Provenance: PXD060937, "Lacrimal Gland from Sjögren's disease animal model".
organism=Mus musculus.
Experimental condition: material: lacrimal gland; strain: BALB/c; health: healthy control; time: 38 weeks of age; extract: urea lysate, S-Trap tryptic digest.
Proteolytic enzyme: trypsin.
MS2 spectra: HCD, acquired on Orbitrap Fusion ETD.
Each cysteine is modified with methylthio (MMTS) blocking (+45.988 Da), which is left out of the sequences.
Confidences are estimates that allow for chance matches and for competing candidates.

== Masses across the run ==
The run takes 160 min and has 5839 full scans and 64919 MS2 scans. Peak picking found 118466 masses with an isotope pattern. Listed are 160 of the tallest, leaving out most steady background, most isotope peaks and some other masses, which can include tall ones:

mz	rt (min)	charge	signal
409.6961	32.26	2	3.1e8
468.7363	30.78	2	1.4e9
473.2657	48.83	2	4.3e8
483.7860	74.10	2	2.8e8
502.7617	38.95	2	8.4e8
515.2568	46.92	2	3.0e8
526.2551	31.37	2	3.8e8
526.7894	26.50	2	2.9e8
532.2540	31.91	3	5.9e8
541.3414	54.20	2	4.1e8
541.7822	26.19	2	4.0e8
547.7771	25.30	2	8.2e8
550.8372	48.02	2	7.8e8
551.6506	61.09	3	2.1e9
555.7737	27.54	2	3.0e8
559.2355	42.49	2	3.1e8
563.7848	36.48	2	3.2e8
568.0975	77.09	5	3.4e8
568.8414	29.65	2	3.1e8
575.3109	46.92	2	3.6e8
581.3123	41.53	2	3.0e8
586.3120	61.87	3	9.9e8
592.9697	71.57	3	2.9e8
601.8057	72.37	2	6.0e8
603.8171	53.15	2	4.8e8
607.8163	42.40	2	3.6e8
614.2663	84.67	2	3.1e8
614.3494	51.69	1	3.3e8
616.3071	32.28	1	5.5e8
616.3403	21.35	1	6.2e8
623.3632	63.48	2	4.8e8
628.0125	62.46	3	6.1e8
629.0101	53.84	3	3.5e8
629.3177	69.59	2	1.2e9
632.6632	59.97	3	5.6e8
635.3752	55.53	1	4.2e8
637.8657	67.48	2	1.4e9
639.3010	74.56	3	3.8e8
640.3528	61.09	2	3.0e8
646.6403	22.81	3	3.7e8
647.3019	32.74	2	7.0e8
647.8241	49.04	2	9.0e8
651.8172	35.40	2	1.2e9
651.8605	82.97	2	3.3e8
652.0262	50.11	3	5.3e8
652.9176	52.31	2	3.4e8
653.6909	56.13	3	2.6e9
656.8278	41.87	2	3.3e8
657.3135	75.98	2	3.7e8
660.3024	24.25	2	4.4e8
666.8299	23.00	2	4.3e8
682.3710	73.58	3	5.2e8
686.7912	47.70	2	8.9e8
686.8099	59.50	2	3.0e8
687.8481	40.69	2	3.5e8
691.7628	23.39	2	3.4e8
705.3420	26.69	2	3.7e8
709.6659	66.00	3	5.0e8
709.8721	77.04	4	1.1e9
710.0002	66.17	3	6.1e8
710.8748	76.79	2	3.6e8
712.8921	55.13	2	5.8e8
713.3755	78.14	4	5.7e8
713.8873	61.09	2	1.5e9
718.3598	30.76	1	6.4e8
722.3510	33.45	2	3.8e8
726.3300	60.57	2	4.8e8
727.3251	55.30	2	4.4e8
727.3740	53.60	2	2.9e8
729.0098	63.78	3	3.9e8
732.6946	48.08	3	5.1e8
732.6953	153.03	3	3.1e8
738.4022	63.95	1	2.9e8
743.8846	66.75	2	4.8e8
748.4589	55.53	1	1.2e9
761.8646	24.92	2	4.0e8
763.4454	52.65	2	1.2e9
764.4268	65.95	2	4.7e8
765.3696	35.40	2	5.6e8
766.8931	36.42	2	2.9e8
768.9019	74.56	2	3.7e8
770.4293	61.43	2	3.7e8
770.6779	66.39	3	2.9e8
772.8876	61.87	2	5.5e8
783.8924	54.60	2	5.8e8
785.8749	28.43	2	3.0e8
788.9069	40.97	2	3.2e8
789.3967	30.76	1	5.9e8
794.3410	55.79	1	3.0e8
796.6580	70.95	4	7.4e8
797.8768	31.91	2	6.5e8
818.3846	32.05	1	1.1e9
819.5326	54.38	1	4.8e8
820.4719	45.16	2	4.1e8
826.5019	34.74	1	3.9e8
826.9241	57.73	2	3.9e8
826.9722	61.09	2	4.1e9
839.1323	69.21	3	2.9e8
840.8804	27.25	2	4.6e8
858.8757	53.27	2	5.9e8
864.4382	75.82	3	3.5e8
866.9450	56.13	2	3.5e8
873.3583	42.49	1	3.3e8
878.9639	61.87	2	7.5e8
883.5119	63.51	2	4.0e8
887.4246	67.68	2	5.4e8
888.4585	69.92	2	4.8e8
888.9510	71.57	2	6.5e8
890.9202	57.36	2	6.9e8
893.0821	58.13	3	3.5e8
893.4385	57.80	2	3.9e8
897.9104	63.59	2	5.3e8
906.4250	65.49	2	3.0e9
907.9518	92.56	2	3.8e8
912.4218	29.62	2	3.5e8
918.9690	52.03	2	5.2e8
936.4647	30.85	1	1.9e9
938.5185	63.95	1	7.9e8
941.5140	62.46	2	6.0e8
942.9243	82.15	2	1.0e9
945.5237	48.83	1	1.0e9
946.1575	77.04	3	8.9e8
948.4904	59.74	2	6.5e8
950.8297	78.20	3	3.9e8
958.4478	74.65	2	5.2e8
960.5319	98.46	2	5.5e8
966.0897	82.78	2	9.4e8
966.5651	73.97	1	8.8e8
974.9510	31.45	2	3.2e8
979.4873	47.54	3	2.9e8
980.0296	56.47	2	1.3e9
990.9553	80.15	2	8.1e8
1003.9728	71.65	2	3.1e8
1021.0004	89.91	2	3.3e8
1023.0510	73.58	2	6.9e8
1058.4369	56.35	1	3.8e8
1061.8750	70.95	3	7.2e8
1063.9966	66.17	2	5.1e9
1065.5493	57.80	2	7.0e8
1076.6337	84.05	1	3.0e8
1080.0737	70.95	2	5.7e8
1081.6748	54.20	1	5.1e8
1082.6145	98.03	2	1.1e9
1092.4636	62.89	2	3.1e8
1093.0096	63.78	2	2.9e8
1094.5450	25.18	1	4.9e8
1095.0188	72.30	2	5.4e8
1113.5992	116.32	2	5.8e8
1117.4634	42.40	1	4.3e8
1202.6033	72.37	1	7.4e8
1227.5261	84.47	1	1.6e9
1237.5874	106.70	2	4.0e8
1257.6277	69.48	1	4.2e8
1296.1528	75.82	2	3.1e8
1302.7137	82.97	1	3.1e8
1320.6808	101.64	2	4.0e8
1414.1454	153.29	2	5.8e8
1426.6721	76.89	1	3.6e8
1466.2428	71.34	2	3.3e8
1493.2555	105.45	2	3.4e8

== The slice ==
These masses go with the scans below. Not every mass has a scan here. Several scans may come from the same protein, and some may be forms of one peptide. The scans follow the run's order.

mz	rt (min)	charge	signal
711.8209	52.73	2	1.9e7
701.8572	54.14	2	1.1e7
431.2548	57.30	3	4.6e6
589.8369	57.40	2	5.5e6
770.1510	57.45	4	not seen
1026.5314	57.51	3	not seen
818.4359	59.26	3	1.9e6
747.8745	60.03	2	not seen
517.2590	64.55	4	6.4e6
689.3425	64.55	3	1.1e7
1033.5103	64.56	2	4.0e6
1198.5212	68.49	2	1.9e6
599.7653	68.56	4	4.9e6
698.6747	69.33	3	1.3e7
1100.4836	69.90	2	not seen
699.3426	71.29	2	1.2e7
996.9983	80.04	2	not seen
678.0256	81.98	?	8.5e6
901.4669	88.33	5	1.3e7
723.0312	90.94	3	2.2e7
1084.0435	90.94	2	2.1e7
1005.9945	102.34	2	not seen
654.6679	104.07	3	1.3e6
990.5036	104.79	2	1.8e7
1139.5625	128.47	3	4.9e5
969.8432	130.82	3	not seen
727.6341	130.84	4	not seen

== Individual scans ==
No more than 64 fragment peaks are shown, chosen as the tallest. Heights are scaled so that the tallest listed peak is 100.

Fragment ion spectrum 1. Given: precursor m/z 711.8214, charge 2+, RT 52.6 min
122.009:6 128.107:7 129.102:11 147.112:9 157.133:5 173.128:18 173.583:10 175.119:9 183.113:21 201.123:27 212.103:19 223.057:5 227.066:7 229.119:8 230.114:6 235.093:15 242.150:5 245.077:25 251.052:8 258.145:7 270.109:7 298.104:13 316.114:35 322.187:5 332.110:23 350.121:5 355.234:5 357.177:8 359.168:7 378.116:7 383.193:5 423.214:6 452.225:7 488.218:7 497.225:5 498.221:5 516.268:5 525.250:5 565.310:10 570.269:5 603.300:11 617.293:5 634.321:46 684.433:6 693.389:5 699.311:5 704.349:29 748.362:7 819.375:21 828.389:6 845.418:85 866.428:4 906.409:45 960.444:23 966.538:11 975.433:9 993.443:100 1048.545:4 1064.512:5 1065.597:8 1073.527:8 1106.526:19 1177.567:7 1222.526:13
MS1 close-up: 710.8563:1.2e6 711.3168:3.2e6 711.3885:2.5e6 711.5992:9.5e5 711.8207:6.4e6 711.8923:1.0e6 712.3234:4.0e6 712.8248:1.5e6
Peptide: VTCIDPNPNFEK
Match confidence: almost certain, 99%
Protein: UbiE1 (Tmt1a, Q1XG79)
Peak labels:
y1-H2O	129.102
y1	147.112
a2	173.128
b2-H2O	183.113
b2	201.123
y2-H2O	258.145
b3-H2O	332.110
b3	350.121
CID internal	378.116
y7++	423.214
PNFE internal	488.218
PNPNF internal	570.269
y5-NH3	617.293
y5	634.321
PNPNFE internal	699.311
y6	748.362
y7-NH3	828.389
y7	845.418
y8	960.444
y9	1073.527
y10	1222.526

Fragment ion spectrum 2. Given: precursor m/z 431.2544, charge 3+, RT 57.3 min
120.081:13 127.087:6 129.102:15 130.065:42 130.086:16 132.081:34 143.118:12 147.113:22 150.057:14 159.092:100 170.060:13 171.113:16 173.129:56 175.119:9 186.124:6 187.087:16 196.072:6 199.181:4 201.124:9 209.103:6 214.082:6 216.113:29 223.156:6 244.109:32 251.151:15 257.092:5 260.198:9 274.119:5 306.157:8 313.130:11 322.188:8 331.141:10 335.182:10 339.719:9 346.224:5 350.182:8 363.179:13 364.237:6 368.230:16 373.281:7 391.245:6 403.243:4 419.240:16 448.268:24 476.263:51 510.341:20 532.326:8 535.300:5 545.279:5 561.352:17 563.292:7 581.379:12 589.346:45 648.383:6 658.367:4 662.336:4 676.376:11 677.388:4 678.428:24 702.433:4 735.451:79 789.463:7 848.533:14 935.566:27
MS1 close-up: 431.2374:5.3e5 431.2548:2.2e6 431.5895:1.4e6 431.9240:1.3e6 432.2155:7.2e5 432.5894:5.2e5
Peptide: LGWSIGPAHLIK
Match confidence: almost certain, 99%
Protein: Kynurenine--oxoglutarate transaminase 3 (Kyat3, Q71RI9)
Peak labels:
y1-H2O	129.102
y1-NH3	130.086
a2	143.118
y1	147.113
Imm-W	159.092
b2	171.113
y2	260.198
PAH internal	306.157
GWS-H2O internal	313.130
AHL internal	322.188
GWS internal	331.141
y6++	339.719
GPAH internal	363.179
HLI internal	364.237
y7++	368.230
y3	373.281
PAHL internal	419.240
y4	510.341
PAHLI internal	532.326
y5	581.379
y6	678.428
y7	735.451
y8	848.533
y9	935.566

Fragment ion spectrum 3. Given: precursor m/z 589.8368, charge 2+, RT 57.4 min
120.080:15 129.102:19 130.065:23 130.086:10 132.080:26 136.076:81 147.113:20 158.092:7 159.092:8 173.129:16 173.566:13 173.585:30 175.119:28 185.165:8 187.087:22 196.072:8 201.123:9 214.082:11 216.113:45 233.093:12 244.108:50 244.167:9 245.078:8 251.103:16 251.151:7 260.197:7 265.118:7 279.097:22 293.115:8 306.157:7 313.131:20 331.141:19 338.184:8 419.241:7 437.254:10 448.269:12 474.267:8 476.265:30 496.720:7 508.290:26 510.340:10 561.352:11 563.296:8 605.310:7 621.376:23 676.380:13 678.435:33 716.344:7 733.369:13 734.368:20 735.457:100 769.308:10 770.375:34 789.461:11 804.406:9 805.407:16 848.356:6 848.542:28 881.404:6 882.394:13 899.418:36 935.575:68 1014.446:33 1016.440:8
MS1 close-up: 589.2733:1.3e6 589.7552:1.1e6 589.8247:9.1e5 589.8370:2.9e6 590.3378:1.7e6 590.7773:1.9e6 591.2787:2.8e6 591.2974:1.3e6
Against scan 2, the neutral mass is about 113.08 Da lighter. Shared peaks include that scan's y1, y2, y4, y6, y7, y8 and y9.
Peptide: GWSIGPAHLIK
Match confidence: almost certain, 99%
Protein: Kynurenine--oxoglutarate transaminase 3 (Kyat3, Q71RI9)
Peak labels:
y1-H2O	129.102
y1-NH3	130.086
y1	147.113
Imm-W	159.092
a2	216.113
b2	244.108
y2	260.197
PAH internal	306.157
b3-H2O	313.131
b3	331.141
PAHL internal	419.241
y4	510.340
y6	678.435
y7	735.457
y8	848.542
y9	935.575

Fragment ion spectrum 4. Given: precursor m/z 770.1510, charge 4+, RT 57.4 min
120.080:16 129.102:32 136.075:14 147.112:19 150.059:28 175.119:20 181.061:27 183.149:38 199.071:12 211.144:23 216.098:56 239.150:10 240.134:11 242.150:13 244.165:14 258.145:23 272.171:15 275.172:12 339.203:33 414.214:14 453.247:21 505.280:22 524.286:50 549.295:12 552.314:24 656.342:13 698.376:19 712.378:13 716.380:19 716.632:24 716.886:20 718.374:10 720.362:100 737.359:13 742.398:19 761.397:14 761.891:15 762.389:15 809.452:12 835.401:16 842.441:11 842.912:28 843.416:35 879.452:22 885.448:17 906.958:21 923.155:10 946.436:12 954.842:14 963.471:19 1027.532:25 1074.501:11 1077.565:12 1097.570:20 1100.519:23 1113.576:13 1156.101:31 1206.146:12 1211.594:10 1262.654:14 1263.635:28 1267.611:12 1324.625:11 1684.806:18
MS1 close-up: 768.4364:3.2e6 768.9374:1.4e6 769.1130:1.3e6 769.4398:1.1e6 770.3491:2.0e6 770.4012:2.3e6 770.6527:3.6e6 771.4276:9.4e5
Peptide: SQPLQNVSAVLQKPNPLYHQNTDMVQK
Match confidence: almost certain, 99%
Protein: Clathrin interactor 1 (Clint1, Q5SUH6)
Peak labels:
y1-H2O	129.102
Imm-Y	136.075
y1	147.112
b2-NH3	199.071
b2	216.098
y2-NH3	258.145
y2	275.172
QPL internal	339.203
LYH internal	414.214
PLQN internal	453.247
y4	505.280
PLQNV internal	552.314
y25++++	716.380
y25++++ isotope	716.632
y25++++ 2nd isotope	716.886
y18+++	718.374
y12++	737.359
y7	835.401
y14++	842.912
y14++ isotope	843.416
y15++	906.958
y8-NH3	946.436
y25+++	954.842
y8	963.471
y17++	1027.532
y9	1100.519
b20-NH3++	1113.576
y20++	1156.101
y22++	1262.654
y14	1684.806

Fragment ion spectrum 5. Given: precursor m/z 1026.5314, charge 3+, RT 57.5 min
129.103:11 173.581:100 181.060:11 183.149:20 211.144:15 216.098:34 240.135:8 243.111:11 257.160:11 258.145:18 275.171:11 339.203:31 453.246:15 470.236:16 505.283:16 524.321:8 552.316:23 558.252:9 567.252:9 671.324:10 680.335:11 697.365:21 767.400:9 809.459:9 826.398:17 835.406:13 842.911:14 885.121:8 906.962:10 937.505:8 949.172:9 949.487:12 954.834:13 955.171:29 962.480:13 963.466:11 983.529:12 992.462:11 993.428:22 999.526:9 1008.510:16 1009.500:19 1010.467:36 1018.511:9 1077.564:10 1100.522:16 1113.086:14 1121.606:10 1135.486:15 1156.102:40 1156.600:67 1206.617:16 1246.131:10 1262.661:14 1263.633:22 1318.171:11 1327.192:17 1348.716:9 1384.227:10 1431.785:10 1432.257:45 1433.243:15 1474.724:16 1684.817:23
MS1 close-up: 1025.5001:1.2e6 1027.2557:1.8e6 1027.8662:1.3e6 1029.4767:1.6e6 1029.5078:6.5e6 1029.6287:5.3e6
Same neutral mass as scan 4, at another charge and at about the same time. The peaks in common include that scan's y8, y9, y14, y14++, y15++, y20++, y22++ and y25+++.
Peptide: SQPLQNVSAVLQKPNPLYHQNTDMVQK
Match confidence: highly likely, 90%
Protein: Clathrin interactor 1 (Clint1, Q5SUH6)
Peak labels:
y1-H2O	129.103
b2	216.098
y2-H2O	257.160
y2-NH3	258.145
y2	275.171
QPL internal	339.203
PLQN internal	453.246
y4	505.283
PLQNV internal	552.316
y11-NH3++	680.335
b7	767.400
y7	835.406
y14++	842.911
y15++	906.962
y25+++	954.834
y25+++ isotope	955.171
y16-NH3++	962.480
y8	963.466
y9	1100.522
b20-H2O++	1113.086
y20++	1156.102
y20++ isotope	1156.600
y22++	1262.661
y23-NH3++	1318.171
y14	1684.817

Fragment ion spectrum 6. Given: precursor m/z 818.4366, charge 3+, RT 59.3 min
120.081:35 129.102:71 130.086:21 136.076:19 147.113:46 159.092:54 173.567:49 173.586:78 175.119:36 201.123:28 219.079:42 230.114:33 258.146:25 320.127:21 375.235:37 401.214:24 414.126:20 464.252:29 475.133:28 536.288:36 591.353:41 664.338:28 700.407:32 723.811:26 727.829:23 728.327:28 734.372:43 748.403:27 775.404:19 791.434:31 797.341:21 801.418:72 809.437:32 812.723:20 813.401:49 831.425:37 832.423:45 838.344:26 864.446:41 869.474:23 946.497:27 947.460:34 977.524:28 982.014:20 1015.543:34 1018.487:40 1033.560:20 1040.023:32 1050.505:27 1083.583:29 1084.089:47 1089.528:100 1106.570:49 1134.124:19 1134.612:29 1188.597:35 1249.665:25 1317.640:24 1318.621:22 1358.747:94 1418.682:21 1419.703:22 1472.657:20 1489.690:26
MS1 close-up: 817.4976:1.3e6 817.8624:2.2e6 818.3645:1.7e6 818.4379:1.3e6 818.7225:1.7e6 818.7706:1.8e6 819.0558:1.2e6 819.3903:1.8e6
Peptide: WTTSQLLQHPFVTVDSNKPVR
Match confidence: highly likely, 90%
Protein: STE20-like serine/threonine-protein kinase (Slk, O54988)
Peak labels:
Imm-F	120.081
Imm-W	159.092
y1	175.119
y6	700.407
y13++	748.403
b7-NH3	813.401
y9	1015.543
y19++	1083.583
y19++ isotope	1084.089
y20++	1134.124
y12	1358.747

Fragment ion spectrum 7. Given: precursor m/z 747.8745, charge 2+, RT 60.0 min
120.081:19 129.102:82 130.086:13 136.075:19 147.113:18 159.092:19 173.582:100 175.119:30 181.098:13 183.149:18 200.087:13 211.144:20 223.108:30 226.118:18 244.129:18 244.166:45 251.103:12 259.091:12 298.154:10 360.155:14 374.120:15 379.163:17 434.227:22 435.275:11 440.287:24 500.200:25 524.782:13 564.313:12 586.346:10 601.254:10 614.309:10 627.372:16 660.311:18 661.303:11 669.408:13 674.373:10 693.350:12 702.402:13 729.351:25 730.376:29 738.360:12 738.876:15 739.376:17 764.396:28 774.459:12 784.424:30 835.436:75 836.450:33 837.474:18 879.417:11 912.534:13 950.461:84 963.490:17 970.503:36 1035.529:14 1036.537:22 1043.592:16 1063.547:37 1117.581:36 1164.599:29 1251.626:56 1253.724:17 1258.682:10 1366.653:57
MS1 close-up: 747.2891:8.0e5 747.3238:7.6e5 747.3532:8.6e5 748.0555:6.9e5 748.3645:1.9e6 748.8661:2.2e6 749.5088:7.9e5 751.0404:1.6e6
Peptide: KDSTLDAAEEIFR
Match confidence: almost certain, 99%
Protein: Kynurenine--oxoglutarate transaminase 3 (Kyat3, Q71RI9)
Peak labels:
Imm-F	120.081
y1	175.119
b2-H2O	226.118
b2	244.129
y3	435.275
y4	564.313
b6	660.311
y5	693.350
p-H2O++	738.876
p-NH3++	739.376
y6	764.396
y7	835.436
y8	950.461
y9	1063.547
y10	1164.599
y11	1251.626
y12	1366.653
Probably mixed in: SYQFWDTQPVPK [z=2] - y1 147.113, y2 244.166, b2 251.103, b3 379.163, y4 440.287, y7 784.424, y8 970.503

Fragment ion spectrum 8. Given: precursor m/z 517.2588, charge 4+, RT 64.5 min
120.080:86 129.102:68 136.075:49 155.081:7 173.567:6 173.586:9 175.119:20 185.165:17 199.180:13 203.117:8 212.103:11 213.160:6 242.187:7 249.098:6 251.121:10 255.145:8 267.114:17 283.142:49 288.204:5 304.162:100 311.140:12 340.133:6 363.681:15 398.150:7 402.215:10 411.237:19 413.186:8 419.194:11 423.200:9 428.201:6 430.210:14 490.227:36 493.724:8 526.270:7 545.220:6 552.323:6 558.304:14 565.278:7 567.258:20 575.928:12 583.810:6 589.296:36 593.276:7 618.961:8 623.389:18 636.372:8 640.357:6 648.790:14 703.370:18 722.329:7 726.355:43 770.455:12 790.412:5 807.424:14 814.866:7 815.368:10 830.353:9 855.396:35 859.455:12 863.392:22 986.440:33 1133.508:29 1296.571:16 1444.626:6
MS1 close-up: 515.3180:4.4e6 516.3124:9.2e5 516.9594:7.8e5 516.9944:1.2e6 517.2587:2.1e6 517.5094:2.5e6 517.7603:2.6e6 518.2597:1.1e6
Peptide: VLKPGGAFYFMEHVADER
Match confidence: almost certain, 99%
Protein: UbiE1 (Tmt1a, Q1XG79)
Peak labels:
Imm-F	120.080
Imm-Y	136.075
PG internal	155.081
y1	175.119
a2	185.165
PGG internal	212.103
b2	213.160
LK internal	242.187
PGGA internal	283.142
y2	304.162
FY internal	311.140
y6++	363.681
MEH internal	398.150
y3	419.194
HVAD internal	423.200
y7++	428.201
PGGAF internal	430.210
y4	490.227
y8++	493.724
b14+++	526.270
FMEH internal	545.220
y9++	567.258
y15+++	575.928
y5	589.296
PGGAFY internal	593.276
b7	623.389
y10++	648.790
y11++	722.329
y6	726.355
b8	770.455
y14++	814.866
y14++ isotope	815.368
y7	855.396
y15++	863.392
y8	986.440
y9	1133.508
y10	1296.571

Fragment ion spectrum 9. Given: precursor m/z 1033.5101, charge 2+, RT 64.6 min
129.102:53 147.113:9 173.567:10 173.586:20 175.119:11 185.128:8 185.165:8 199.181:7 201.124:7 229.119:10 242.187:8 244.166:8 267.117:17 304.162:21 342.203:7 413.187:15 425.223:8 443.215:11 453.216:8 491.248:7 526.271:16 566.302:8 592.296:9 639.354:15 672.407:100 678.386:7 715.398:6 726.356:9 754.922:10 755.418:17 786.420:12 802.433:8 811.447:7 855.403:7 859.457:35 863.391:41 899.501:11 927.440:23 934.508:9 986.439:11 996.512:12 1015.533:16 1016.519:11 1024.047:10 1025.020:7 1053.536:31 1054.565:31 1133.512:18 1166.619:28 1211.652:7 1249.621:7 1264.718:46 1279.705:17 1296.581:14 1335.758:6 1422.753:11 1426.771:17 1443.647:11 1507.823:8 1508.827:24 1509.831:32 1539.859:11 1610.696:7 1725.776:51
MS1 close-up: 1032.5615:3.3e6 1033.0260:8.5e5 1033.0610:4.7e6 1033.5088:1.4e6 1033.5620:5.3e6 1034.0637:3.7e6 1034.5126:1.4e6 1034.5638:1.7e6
Same neutral mass as scan 8, at another charge and at about the same time. Shared peaks include that scan's y1, y2, y6, y7, y8, y9, y10 and y15++.
Peptide: VLKPGGAFYFMEHVADER
Match confidence: almost certain, 99%
Protein: UbiE1 (Tmt1a, Q1XG79)
Peak labels:
y1	175.119
a2	185.165
y2	304.162
y6	726.356
y7	855.403
y15++	863.391
y16++	927.440
y8	986.439
p-NH3++	1025.020
y9	1133.512
b11	1211.652
y10	1296.581
y11	1443.647
y14-H2O	1610.696
y15	1725.776

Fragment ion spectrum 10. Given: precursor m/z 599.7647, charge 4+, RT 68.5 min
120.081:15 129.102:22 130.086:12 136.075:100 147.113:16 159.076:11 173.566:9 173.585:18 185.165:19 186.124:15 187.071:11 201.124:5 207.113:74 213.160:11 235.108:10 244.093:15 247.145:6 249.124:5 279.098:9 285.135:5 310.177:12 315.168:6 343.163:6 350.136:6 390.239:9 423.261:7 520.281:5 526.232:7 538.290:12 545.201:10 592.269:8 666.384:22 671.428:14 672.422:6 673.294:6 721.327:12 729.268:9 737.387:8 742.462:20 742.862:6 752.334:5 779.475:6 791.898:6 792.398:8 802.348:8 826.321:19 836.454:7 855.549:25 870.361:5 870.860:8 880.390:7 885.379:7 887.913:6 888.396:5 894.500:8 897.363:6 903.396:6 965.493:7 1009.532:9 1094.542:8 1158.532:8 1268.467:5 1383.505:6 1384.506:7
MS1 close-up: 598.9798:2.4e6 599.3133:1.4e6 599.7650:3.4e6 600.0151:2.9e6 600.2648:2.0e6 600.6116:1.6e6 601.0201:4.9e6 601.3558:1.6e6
Peptide: AYDATTHFETTCDDIKDIYK
Match confidence: almost certain, 99%
Protein: Rab GDP dissociation inhibitor beta (Gdi2, Q61598)
Peak labels:
Imm-F	120.081
y1-H2O	129.102
y1-NH3	130.086
Imm-Y	136.075
y1	147.113
DA-CO internal	159.076
DA internal	187.071
a2	207.113
b2	235.108
YD internal	279.098
HF internal	285.135
y2	310.177
b3	350.136
y6++	390.239
y3	423.261
y4-H2O	520.281
y4	538.290
y5	666.384
y18+++	721.327
y6	779.475
y7	894.500
y8	1009.532
y9	1158.532

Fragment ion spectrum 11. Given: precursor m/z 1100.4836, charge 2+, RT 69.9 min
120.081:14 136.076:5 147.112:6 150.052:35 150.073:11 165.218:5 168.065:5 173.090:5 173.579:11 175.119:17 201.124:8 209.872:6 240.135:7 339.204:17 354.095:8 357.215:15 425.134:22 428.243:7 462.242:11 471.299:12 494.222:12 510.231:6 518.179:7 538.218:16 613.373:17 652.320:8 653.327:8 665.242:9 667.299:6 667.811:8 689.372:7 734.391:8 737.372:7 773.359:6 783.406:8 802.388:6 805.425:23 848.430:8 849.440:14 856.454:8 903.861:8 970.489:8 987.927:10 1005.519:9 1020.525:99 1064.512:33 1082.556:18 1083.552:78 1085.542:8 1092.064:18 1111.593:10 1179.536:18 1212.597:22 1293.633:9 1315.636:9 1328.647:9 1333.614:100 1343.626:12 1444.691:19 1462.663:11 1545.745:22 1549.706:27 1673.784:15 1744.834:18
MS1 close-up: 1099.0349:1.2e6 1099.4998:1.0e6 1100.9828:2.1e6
Peptide: IGCFALSEPGN[Deamidated]GSDAGAASTTAR
Match confidence: highly likely, 90%
Protein: Short-chain specific acyl-CoA dehydrogenase, mitochondrial (Acads, Q07417)
Peak labels:
Imm-F	120.081
y1	175.119
GCF internal	354.095
GCFA internal	425.134
b5	538.218
y15++	667.299
y8	734.391
y9	805.425
y12	1064.512
y13	1179.536
y15	1333.614
y16	1462.663
y17	1549.706

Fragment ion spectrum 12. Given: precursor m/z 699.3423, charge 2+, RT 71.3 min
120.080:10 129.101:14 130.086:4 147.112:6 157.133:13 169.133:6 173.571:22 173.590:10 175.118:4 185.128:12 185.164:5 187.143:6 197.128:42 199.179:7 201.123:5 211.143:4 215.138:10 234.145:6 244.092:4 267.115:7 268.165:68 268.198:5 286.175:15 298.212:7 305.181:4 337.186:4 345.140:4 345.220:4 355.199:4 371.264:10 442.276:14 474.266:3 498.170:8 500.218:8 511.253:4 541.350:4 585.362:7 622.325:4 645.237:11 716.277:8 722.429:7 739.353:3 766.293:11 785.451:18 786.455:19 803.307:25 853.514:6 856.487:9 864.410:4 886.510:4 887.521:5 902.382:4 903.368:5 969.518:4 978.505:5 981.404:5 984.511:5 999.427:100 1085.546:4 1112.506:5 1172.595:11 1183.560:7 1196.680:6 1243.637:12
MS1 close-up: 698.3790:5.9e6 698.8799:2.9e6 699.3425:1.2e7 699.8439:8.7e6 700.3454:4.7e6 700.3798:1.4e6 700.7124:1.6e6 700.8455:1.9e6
Peptide: LTAIPVSAFCDSK
Match confidence: almost certain, 99%
Protein: Kynurenine--oxoglutarate transaminase 3 (Kyat3, Q71RI9)
Peak labels:
Imm-F	120.080
y1-H2O	129.101
y1-NH3	130.086
y1	147.112
AI-CO internal	157.133
AI internal	185.128
a2	187.143
b2-H2O	197.128
IP internal	211.143
b2	215.138
y2	234.145
b3-H2O	268.165
b3	286.175
PVSA internal	355.199
y4	498.170
y9++	500.218
y5	645.237
y6	716.277
y7	803.307
y8	902.382
y9-H2O	981.404
y9	999.427
y10	1112.506
y11	1183.560

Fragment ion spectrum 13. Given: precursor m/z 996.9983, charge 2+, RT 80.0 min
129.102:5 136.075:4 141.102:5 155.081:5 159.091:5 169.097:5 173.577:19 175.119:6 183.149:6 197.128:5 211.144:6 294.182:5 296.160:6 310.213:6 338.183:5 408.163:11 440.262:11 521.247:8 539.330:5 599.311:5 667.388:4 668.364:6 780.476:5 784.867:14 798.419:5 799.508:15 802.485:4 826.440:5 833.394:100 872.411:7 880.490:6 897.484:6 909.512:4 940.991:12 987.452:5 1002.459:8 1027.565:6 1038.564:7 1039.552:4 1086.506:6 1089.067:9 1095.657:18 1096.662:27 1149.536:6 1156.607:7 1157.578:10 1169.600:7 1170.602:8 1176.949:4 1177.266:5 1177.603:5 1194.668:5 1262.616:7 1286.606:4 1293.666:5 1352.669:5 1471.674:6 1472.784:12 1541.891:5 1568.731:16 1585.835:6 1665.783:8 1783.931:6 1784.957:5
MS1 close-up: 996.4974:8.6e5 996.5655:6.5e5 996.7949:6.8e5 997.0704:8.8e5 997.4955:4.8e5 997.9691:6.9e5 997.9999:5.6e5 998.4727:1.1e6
Peptide: LTLPPGGAEAVDEYLEYR
Match confidence: almost certain, 99%
Protein: Protein FAM221A (Fam221a, Q8C790)
Peak labels:
Imm-Y	136.075
y1	175.119
b2-H2O	197.128
b3-H2O	310.213
y2	338.183
y14++	784.867
y15++	833.394
y6	872.411
y7	987.452
y8	1086.506
y10	1286.606
y13	1471.674
y14	1568.731
y15	1665.783
Probably mixed in: APPSVFAQVPQAPPVLVFK [z=2] - b2 169.097, y2 294.182, b8 798.419, y7 799.508, b9 897.484, y10 1095.657

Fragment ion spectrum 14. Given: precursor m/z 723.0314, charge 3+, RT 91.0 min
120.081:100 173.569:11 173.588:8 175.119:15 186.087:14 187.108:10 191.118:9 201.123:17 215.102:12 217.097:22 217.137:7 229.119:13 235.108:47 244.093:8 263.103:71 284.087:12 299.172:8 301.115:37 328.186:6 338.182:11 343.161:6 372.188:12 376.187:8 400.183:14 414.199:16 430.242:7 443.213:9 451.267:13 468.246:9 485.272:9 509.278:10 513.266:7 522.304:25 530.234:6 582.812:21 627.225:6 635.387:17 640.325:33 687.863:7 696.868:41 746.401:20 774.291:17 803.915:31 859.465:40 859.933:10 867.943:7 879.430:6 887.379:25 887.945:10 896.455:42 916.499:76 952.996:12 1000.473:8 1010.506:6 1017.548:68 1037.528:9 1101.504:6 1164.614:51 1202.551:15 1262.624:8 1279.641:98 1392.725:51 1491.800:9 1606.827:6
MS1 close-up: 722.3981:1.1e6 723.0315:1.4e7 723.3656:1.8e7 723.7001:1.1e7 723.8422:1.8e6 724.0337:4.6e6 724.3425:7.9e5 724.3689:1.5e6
Peptide: FDLGQDVIDFTGHSLALYR
Match confidence: almost certain, 99%
Protein: Rab GDP dissociation inhibitor beta (Gdi2, Q61598)
Peak labels:
Imm-F	120.081
y1	175.119
GQ internal	186.087
DV-CO internal	187.108
SL internal	201.123
DV internal	215.102
DL internal	229.119
a2	235.108
QD internal	244.093
b2	263.103
LGQ internal	299.172
GQD internal	301.115
DVI internal	328.186
y2	338.182
QDV internal	343.161
b3	376.187
GQDV internal	400.183
DLGQ internal	414.199
y7++	430.242
DVID internal	443.213
y3	451.267
y9++	509.278
y4	522.304
y10++	582.812
y5	635.387
y11++	640.325
y12-H2O++	687.863
y12++	696.868
y13++	746.401
y14++	803.915
y15++	867.943
y16-NH3++	887.945
y16++	896.455
y8	916.499
y17++	952.996
y18++	1010.506
y9	1017.548
y10	1164.614
y11-NH3	1262.624
y11	1279.641
y12	1392.725
y13	1491.800
y14	1606.827
Probably mixed in: LMTTILFSSECR [z=2] - y5 627.225, y6 774.291, y7 887.379, y9 1101.504, y10 1202.551

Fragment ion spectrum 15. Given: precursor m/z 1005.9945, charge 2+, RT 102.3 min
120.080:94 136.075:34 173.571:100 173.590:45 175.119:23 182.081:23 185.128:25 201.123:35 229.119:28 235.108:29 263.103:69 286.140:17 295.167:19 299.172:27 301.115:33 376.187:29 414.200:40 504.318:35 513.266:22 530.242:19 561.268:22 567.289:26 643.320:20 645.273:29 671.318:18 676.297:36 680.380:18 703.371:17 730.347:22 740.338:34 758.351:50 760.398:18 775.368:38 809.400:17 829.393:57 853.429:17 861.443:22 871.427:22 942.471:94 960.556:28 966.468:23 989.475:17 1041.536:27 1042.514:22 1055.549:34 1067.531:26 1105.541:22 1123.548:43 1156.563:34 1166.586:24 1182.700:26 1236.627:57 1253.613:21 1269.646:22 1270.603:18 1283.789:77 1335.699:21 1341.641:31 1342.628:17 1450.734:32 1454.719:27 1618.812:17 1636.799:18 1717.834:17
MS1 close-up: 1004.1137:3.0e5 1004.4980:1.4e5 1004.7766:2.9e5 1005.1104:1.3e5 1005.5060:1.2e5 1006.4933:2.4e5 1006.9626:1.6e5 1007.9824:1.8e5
Against scan 14, this peptide measures about 156.10 Da lighter. Recurring here: scan 14's b2 and b3. Moved by the same mass: that scan's y2 to 182.081 (y1 here), y3 to 295.167 (y2 here), y8 to 760.398 (y7 here), y9 to 861.443 (y8 here), y11 to 1123.548 (y10 here).
Peptide: FDLGQDVIDFTGHSLALY
Match confidence: almost certain, 99%
Protein: Rab GDP dissociation inhibitor beta (Gdi2, Q61598)
Peak labels:
Imm-F	120.080
Imm-Y	136.075
y1	182.081
a2	235.108
b2	263.103
DLG internal	286.140
y2	295.167
LGQ internal	299.172
GQD internal	301.115
b3	376.187
DLGQ internal	414.200
b5	561.268
b6	676.297
y6	703.371
b14-NH3++	758.351
y7	760.398
b7	775.368
y15-H2O++	809.400
y8	861.443
b8-NH3	871.427
y10-H2O	1105.541
y10	1123.548
y11	1236.627
y12	1335.699
y13	1450.734

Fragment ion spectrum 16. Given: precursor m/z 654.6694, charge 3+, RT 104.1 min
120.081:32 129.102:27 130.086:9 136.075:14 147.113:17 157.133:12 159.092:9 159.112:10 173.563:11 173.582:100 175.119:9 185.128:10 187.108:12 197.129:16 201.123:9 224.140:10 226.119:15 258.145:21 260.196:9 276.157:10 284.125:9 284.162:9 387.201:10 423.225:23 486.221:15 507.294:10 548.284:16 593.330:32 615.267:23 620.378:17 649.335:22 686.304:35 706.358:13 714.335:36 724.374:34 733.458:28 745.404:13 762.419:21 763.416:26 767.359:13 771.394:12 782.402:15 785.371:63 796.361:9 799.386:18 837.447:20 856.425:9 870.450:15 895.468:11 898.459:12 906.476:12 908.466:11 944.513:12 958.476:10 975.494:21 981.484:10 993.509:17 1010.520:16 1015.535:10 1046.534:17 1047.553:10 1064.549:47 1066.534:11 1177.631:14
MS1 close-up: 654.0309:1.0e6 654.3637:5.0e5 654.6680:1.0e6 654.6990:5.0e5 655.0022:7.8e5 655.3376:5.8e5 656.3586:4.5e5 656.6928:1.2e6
Peptide: VPSTEAEALASS[Dehydrated]LMGLFEK
Match confidence: highly likely, 85%
Protein: Rab GDP dissociation inhibitor beta (Gdi2, Q61598)
Peak labels:
Imm-F	120.081
y1-H2O	129.102
y1-NH3	130.086
y1	147.113
AL-CO internal	157.133
AL internal	185.128
b2	197.129
y2-H2O	258.145
y2	276.157
b3	284.162
y3	423.225
PSTEA internal	486.221
y5	593.330
PSTEAE internal	615.267
y6-H2O	706.358
b7	714.335
y6	724.374
b8-H2O	767.359
b8	785.371
y7	837.447
b9	898.459
y8	906.476
y9-H2O	975.494
y9	993.509
y10-H2O	1046.534
y10	1064.549
y11	1177.631

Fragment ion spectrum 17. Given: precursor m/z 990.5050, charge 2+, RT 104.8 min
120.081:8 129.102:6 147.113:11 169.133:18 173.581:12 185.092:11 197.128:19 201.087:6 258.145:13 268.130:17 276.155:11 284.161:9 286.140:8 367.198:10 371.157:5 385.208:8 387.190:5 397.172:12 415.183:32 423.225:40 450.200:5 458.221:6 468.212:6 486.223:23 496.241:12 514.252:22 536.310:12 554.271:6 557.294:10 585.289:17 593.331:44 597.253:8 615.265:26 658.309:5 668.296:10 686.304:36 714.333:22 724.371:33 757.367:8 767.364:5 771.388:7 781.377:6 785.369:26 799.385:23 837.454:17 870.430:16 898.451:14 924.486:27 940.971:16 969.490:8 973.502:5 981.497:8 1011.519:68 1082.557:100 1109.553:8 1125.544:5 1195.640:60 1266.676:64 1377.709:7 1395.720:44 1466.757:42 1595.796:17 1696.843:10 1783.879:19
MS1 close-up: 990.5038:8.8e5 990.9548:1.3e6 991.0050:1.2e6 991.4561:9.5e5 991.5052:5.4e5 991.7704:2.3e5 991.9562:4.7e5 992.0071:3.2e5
Relative to scan 16, the neutral mass is about 18.01 Da heavier. Shared peaks include that scan's b8, b9, y1, y2, y3, y5, y6 and y7. Moved by the same mass: that scan's y8 to 924.486, y9 to 1011.519, y10 to 1082.557, y11 to 1195.640.
Peptide: VPSTEAEALASSLMGLFEK
Match confidence: almost certain, 99%
Protein: Rab GDP dissociation inhibitor beta (Gdi2, Q61598)
Peak labels:
Imm-F	120.081
y1-H2O	129.102
y1	147.113
a2	169.133
PS internal	185.092
b2	197.128
EA internal	201.087
y2-H2O	258.145
PST-H2O internal	268.130
y2	276.155
b3	284.161
PST internal	286.140
b4-H2O	367.198
b4	385.208
PSTE internal	415.183
y3	423.225
PSTEA internal	486.223
b5-H2O	496.241
b5	514.252
y4	536.310
a6	557.294
b6	585.289
y5	593.331
PSTEAE internal	615.265
b7	714.333
y6	724.371
b8-H2O	767.364
b8	785.369
y7	837.454
b9	898.451
y8	924.486
y18++	940.971
b10	969.490
p-H2O++	981.497
y9	1011.519
y10	1082.557
b12-H2O	1125.544
y11	1195.640
y12	1266.676
y13-H2O	1377.709
y13	1395.720
y14	1466.757
y15	1595.796
y16	1696.843
y17	1783.879

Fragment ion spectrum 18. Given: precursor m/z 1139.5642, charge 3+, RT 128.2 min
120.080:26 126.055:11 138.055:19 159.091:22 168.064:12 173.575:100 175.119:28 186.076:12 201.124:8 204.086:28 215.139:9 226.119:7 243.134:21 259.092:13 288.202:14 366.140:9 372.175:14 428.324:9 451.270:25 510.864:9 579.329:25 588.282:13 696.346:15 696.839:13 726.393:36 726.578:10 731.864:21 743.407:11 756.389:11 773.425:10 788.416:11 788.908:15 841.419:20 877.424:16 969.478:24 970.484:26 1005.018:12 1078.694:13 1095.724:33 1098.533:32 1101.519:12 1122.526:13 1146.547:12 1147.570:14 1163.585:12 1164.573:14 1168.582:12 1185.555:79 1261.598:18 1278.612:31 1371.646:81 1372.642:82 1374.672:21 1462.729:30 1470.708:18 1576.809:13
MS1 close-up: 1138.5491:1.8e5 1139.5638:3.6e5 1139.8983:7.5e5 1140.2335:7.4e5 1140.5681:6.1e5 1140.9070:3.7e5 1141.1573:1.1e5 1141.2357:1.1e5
Peptide: LGDFLNLENFDLALLEEVWSEQDFQYLR
Match confidence: almost certain, 99%
Protein: Sphingomyelin phosphodiesterase 2, neutral (Smpd2, D6RGM4)
Peak labels:
Imm-F	120.080
Imm-W	159.091
y1	175.119
LE-CO internal	215.139
LE internal	243.134
EE internal	259.092
y2	288.202
LEE internal	372.175
y3	451.270
y4	579.329
y5	726.393
b7-NH3	756.389
b7	773.425
y6	841.419
y7	969.478
y7 isotope	970.484
y8	1098.533
b10-NH3	1146.547
b10	1163.585
y9	1185.555
b11-NH3	1261.598
b11	1278.612
y10	1371.646
y10 isotope	1372.642
b12-NH3	1374.672
b13	1462.729
y11	1470.708

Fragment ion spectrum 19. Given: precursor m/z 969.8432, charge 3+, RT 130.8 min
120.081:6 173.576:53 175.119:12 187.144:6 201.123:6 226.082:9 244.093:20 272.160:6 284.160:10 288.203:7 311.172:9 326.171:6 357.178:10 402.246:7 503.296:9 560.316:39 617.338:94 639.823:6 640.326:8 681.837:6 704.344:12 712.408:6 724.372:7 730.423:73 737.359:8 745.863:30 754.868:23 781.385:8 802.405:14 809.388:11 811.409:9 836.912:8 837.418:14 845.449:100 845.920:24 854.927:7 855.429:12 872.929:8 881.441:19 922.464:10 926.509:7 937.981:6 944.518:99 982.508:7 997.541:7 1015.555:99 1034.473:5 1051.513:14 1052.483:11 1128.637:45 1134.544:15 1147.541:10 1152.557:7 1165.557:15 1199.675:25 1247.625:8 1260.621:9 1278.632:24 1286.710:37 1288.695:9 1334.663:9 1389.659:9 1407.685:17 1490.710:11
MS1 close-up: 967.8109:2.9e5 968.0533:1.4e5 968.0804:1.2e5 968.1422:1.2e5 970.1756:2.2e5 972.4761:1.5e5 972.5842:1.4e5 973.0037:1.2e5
Peptide: ENISQDIDHILETLSALAVDLGGTNLR
Match confidence: almost certain, 99%
Protein: Bifunctional UDP-N-acetylglucosamine 2-epimerase/N-acetylmannosamine kinase (Gne, Q91WG8)
Peak labels:
y1	175.119
IS internal	201.123
b2-H2O	226.082
b2	244.093
LSA internal	272.160
y2	288.203
b3	357.178
y3	402.246
y4	503.296
y5	560.316
y6	617.338
b11++	639.823
b11++ isotope	640.326
b12++	704.344
y7-H2O	712.408
y7	730.423
b13-H2O++	745.863
b13++	754.868
b14-H2O++	802.405
b14++	811.409
y8	845.449
b15-H2O++	845.920
b15++	854.927
b15++ isotope	855.429
b16-H2O++	881.441
y9-H2O	926.509
b17-H2O++	937.981
y9	944.518
b18++	982.508
y10-H2O	997.541
y10	1015.555
y11	1128.637
b10-H2O	1147.541
b10	1165.557
y12	1199.675
b11-H2O	1260.621
b11	1278.632
y13	1286.710
b12-H2O	1389.659
b12	1407.685
b13-H2O	1490.710

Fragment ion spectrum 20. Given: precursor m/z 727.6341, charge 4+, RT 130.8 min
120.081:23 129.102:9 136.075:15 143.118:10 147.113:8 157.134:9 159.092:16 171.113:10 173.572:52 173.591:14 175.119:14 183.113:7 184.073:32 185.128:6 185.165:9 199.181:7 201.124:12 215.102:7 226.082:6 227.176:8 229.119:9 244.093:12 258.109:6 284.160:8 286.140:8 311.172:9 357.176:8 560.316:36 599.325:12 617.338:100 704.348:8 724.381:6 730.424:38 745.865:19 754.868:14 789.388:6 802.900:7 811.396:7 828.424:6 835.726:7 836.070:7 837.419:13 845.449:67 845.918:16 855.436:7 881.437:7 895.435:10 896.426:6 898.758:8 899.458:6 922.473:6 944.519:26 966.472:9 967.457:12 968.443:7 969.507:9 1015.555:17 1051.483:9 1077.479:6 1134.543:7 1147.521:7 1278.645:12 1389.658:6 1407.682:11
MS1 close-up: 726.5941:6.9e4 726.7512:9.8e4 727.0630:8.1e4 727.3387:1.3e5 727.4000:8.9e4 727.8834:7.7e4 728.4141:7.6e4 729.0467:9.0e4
The same neutral mass as scan 19, at another charge and at about the same time. The peaks in common include scan 19's b13++, y1, y5, y6, y7, y8, y9 and y10.
Peptide: ENISQDIDHILETLSALAVDLGGTNLR
Match confidence: almost certain, 99%
Protein: Bifunctional UDP-N-acetylglucosamine 2-epimerase/N-acetylmannosamine kinase (Gne, Q91WG8)
Peak labels:
AV-CO internal	143.118
AL-CO internal	157.134
AV internal	171.113
y1	175.119
IS-H2O internal	183.113
AL internal	185.128
IL-CO internal	199.181
IS internal	201.124
VD internal	215.102
b2-H2O	226.082
IL internal	227.176
DI internal	229.119
b2	244.093
AVD internal	286.140
b3	357.176
y5	560.316
y6-H2O	599.325
y6	617.338
b12++	704.348
y7	730.424
b13-H2O++	745.865
b13++	754.868
b14-NH3++	802.900
y8-NH3	828.424
y8	845.449
b15-H2O++	845.918
b16-H2O++	881.437
y9	944.519
y10	1015.555
b11	1278.645
b12-H2O	1389.658
b12	1407.682

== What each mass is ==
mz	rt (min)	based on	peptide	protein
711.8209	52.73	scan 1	VTCIDPNPNFEK	Tmt1a
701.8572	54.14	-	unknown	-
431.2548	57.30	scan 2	LGWSIGPAHLIK	Kyat3
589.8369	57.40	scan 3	GWSIGPAHLIK	Kyat3
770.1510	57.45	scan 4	SQPLQNVSAVLQKPNPLYHQNTDMVQK	Clint1
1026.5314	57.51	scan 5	SQPLQNVSAVLQKPNPLYHQNTDMVQK	Clint1
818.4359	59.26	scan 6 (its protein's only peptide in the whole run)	WTTSQLLQHPFVTVDSNKPVR	Slk (rests on one peptide)
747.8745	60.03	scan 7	KDSTLDAAEEIFR	Kyat3
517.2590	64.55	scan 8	VLKPGGAFYFMEHVADER	Tmt1a
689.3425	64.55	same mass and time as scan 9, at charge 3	VLKPGGAFYFMEHVADER	Tmt1a
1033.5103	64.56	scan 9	VLKPGGAFYFMEHVADER	Tmt1a
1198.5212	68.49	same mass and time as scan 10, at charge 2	AYDATTHFETTCDDIKDIYK	Gdi2
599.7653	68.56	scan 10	AYDATTHFETTCDDIKDIYK	Gdi2
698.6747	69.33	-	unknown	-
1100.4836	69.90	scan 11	IGCFALSEPGN[Deamidated]GSDAGAASTTAR	Acads
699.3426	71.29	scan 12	LTAIPVSAFCDSK	Kyat3
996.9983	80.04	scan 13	LTLPPGGAEAVDEYLEYR	Fam221a
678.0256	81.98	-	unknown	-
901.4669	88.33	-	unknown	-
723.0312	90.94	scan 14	FDLGQDVIDFTGHSLALYR	Gdi2
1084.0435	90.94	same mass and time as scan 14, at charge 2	FDLGQDVIDFTGHSLALYR	Gdi2
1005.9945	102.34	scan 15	FDLGQDVIDFTGHSLALY	Gdi2
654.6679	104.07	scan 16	VPSTEAEALASS[Dehydrated]LMGLFEK	Gdi2
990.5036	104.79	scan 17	VPSTEAEALASSLMGLFEK	Gdi2
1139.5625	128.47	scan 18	LGDFLNLENFDLALLEEVWSEQDFQYLR	Smpd2
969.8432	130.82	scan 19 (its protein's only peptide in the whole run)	ENISQDIDHILETLSALAVDLGGTNLR	Gne (rests on one peptide)
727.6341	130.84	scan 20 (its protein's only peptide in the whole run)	ENISQDIDHILETLSALAVDLGGTNLR	Gne (rests on one peptide)

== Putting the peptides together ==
- Scans 1, 8 and 9: 2 peptides of UbiE1 (Tmt1a, Q1XG79). These scans cover residues 94-105 and 163-180 of its 246 residues.
- Scans 2, 3, 7 and 12: 4 peptides of Kynurenine--oxoglutarate transaminase 3 (Kyat3, Q71RI9). These scans cover residues 290-301, 408-420 and 436-448 of its 455 residues.
- Scans 10, 14, 15, 16 and 17: 4 peptides of Rab GDP dissociation inhibitor beta (Gdi2, Q61598). These scans cover residues 119-137, 175-193 and 403-422 of its 445 residues.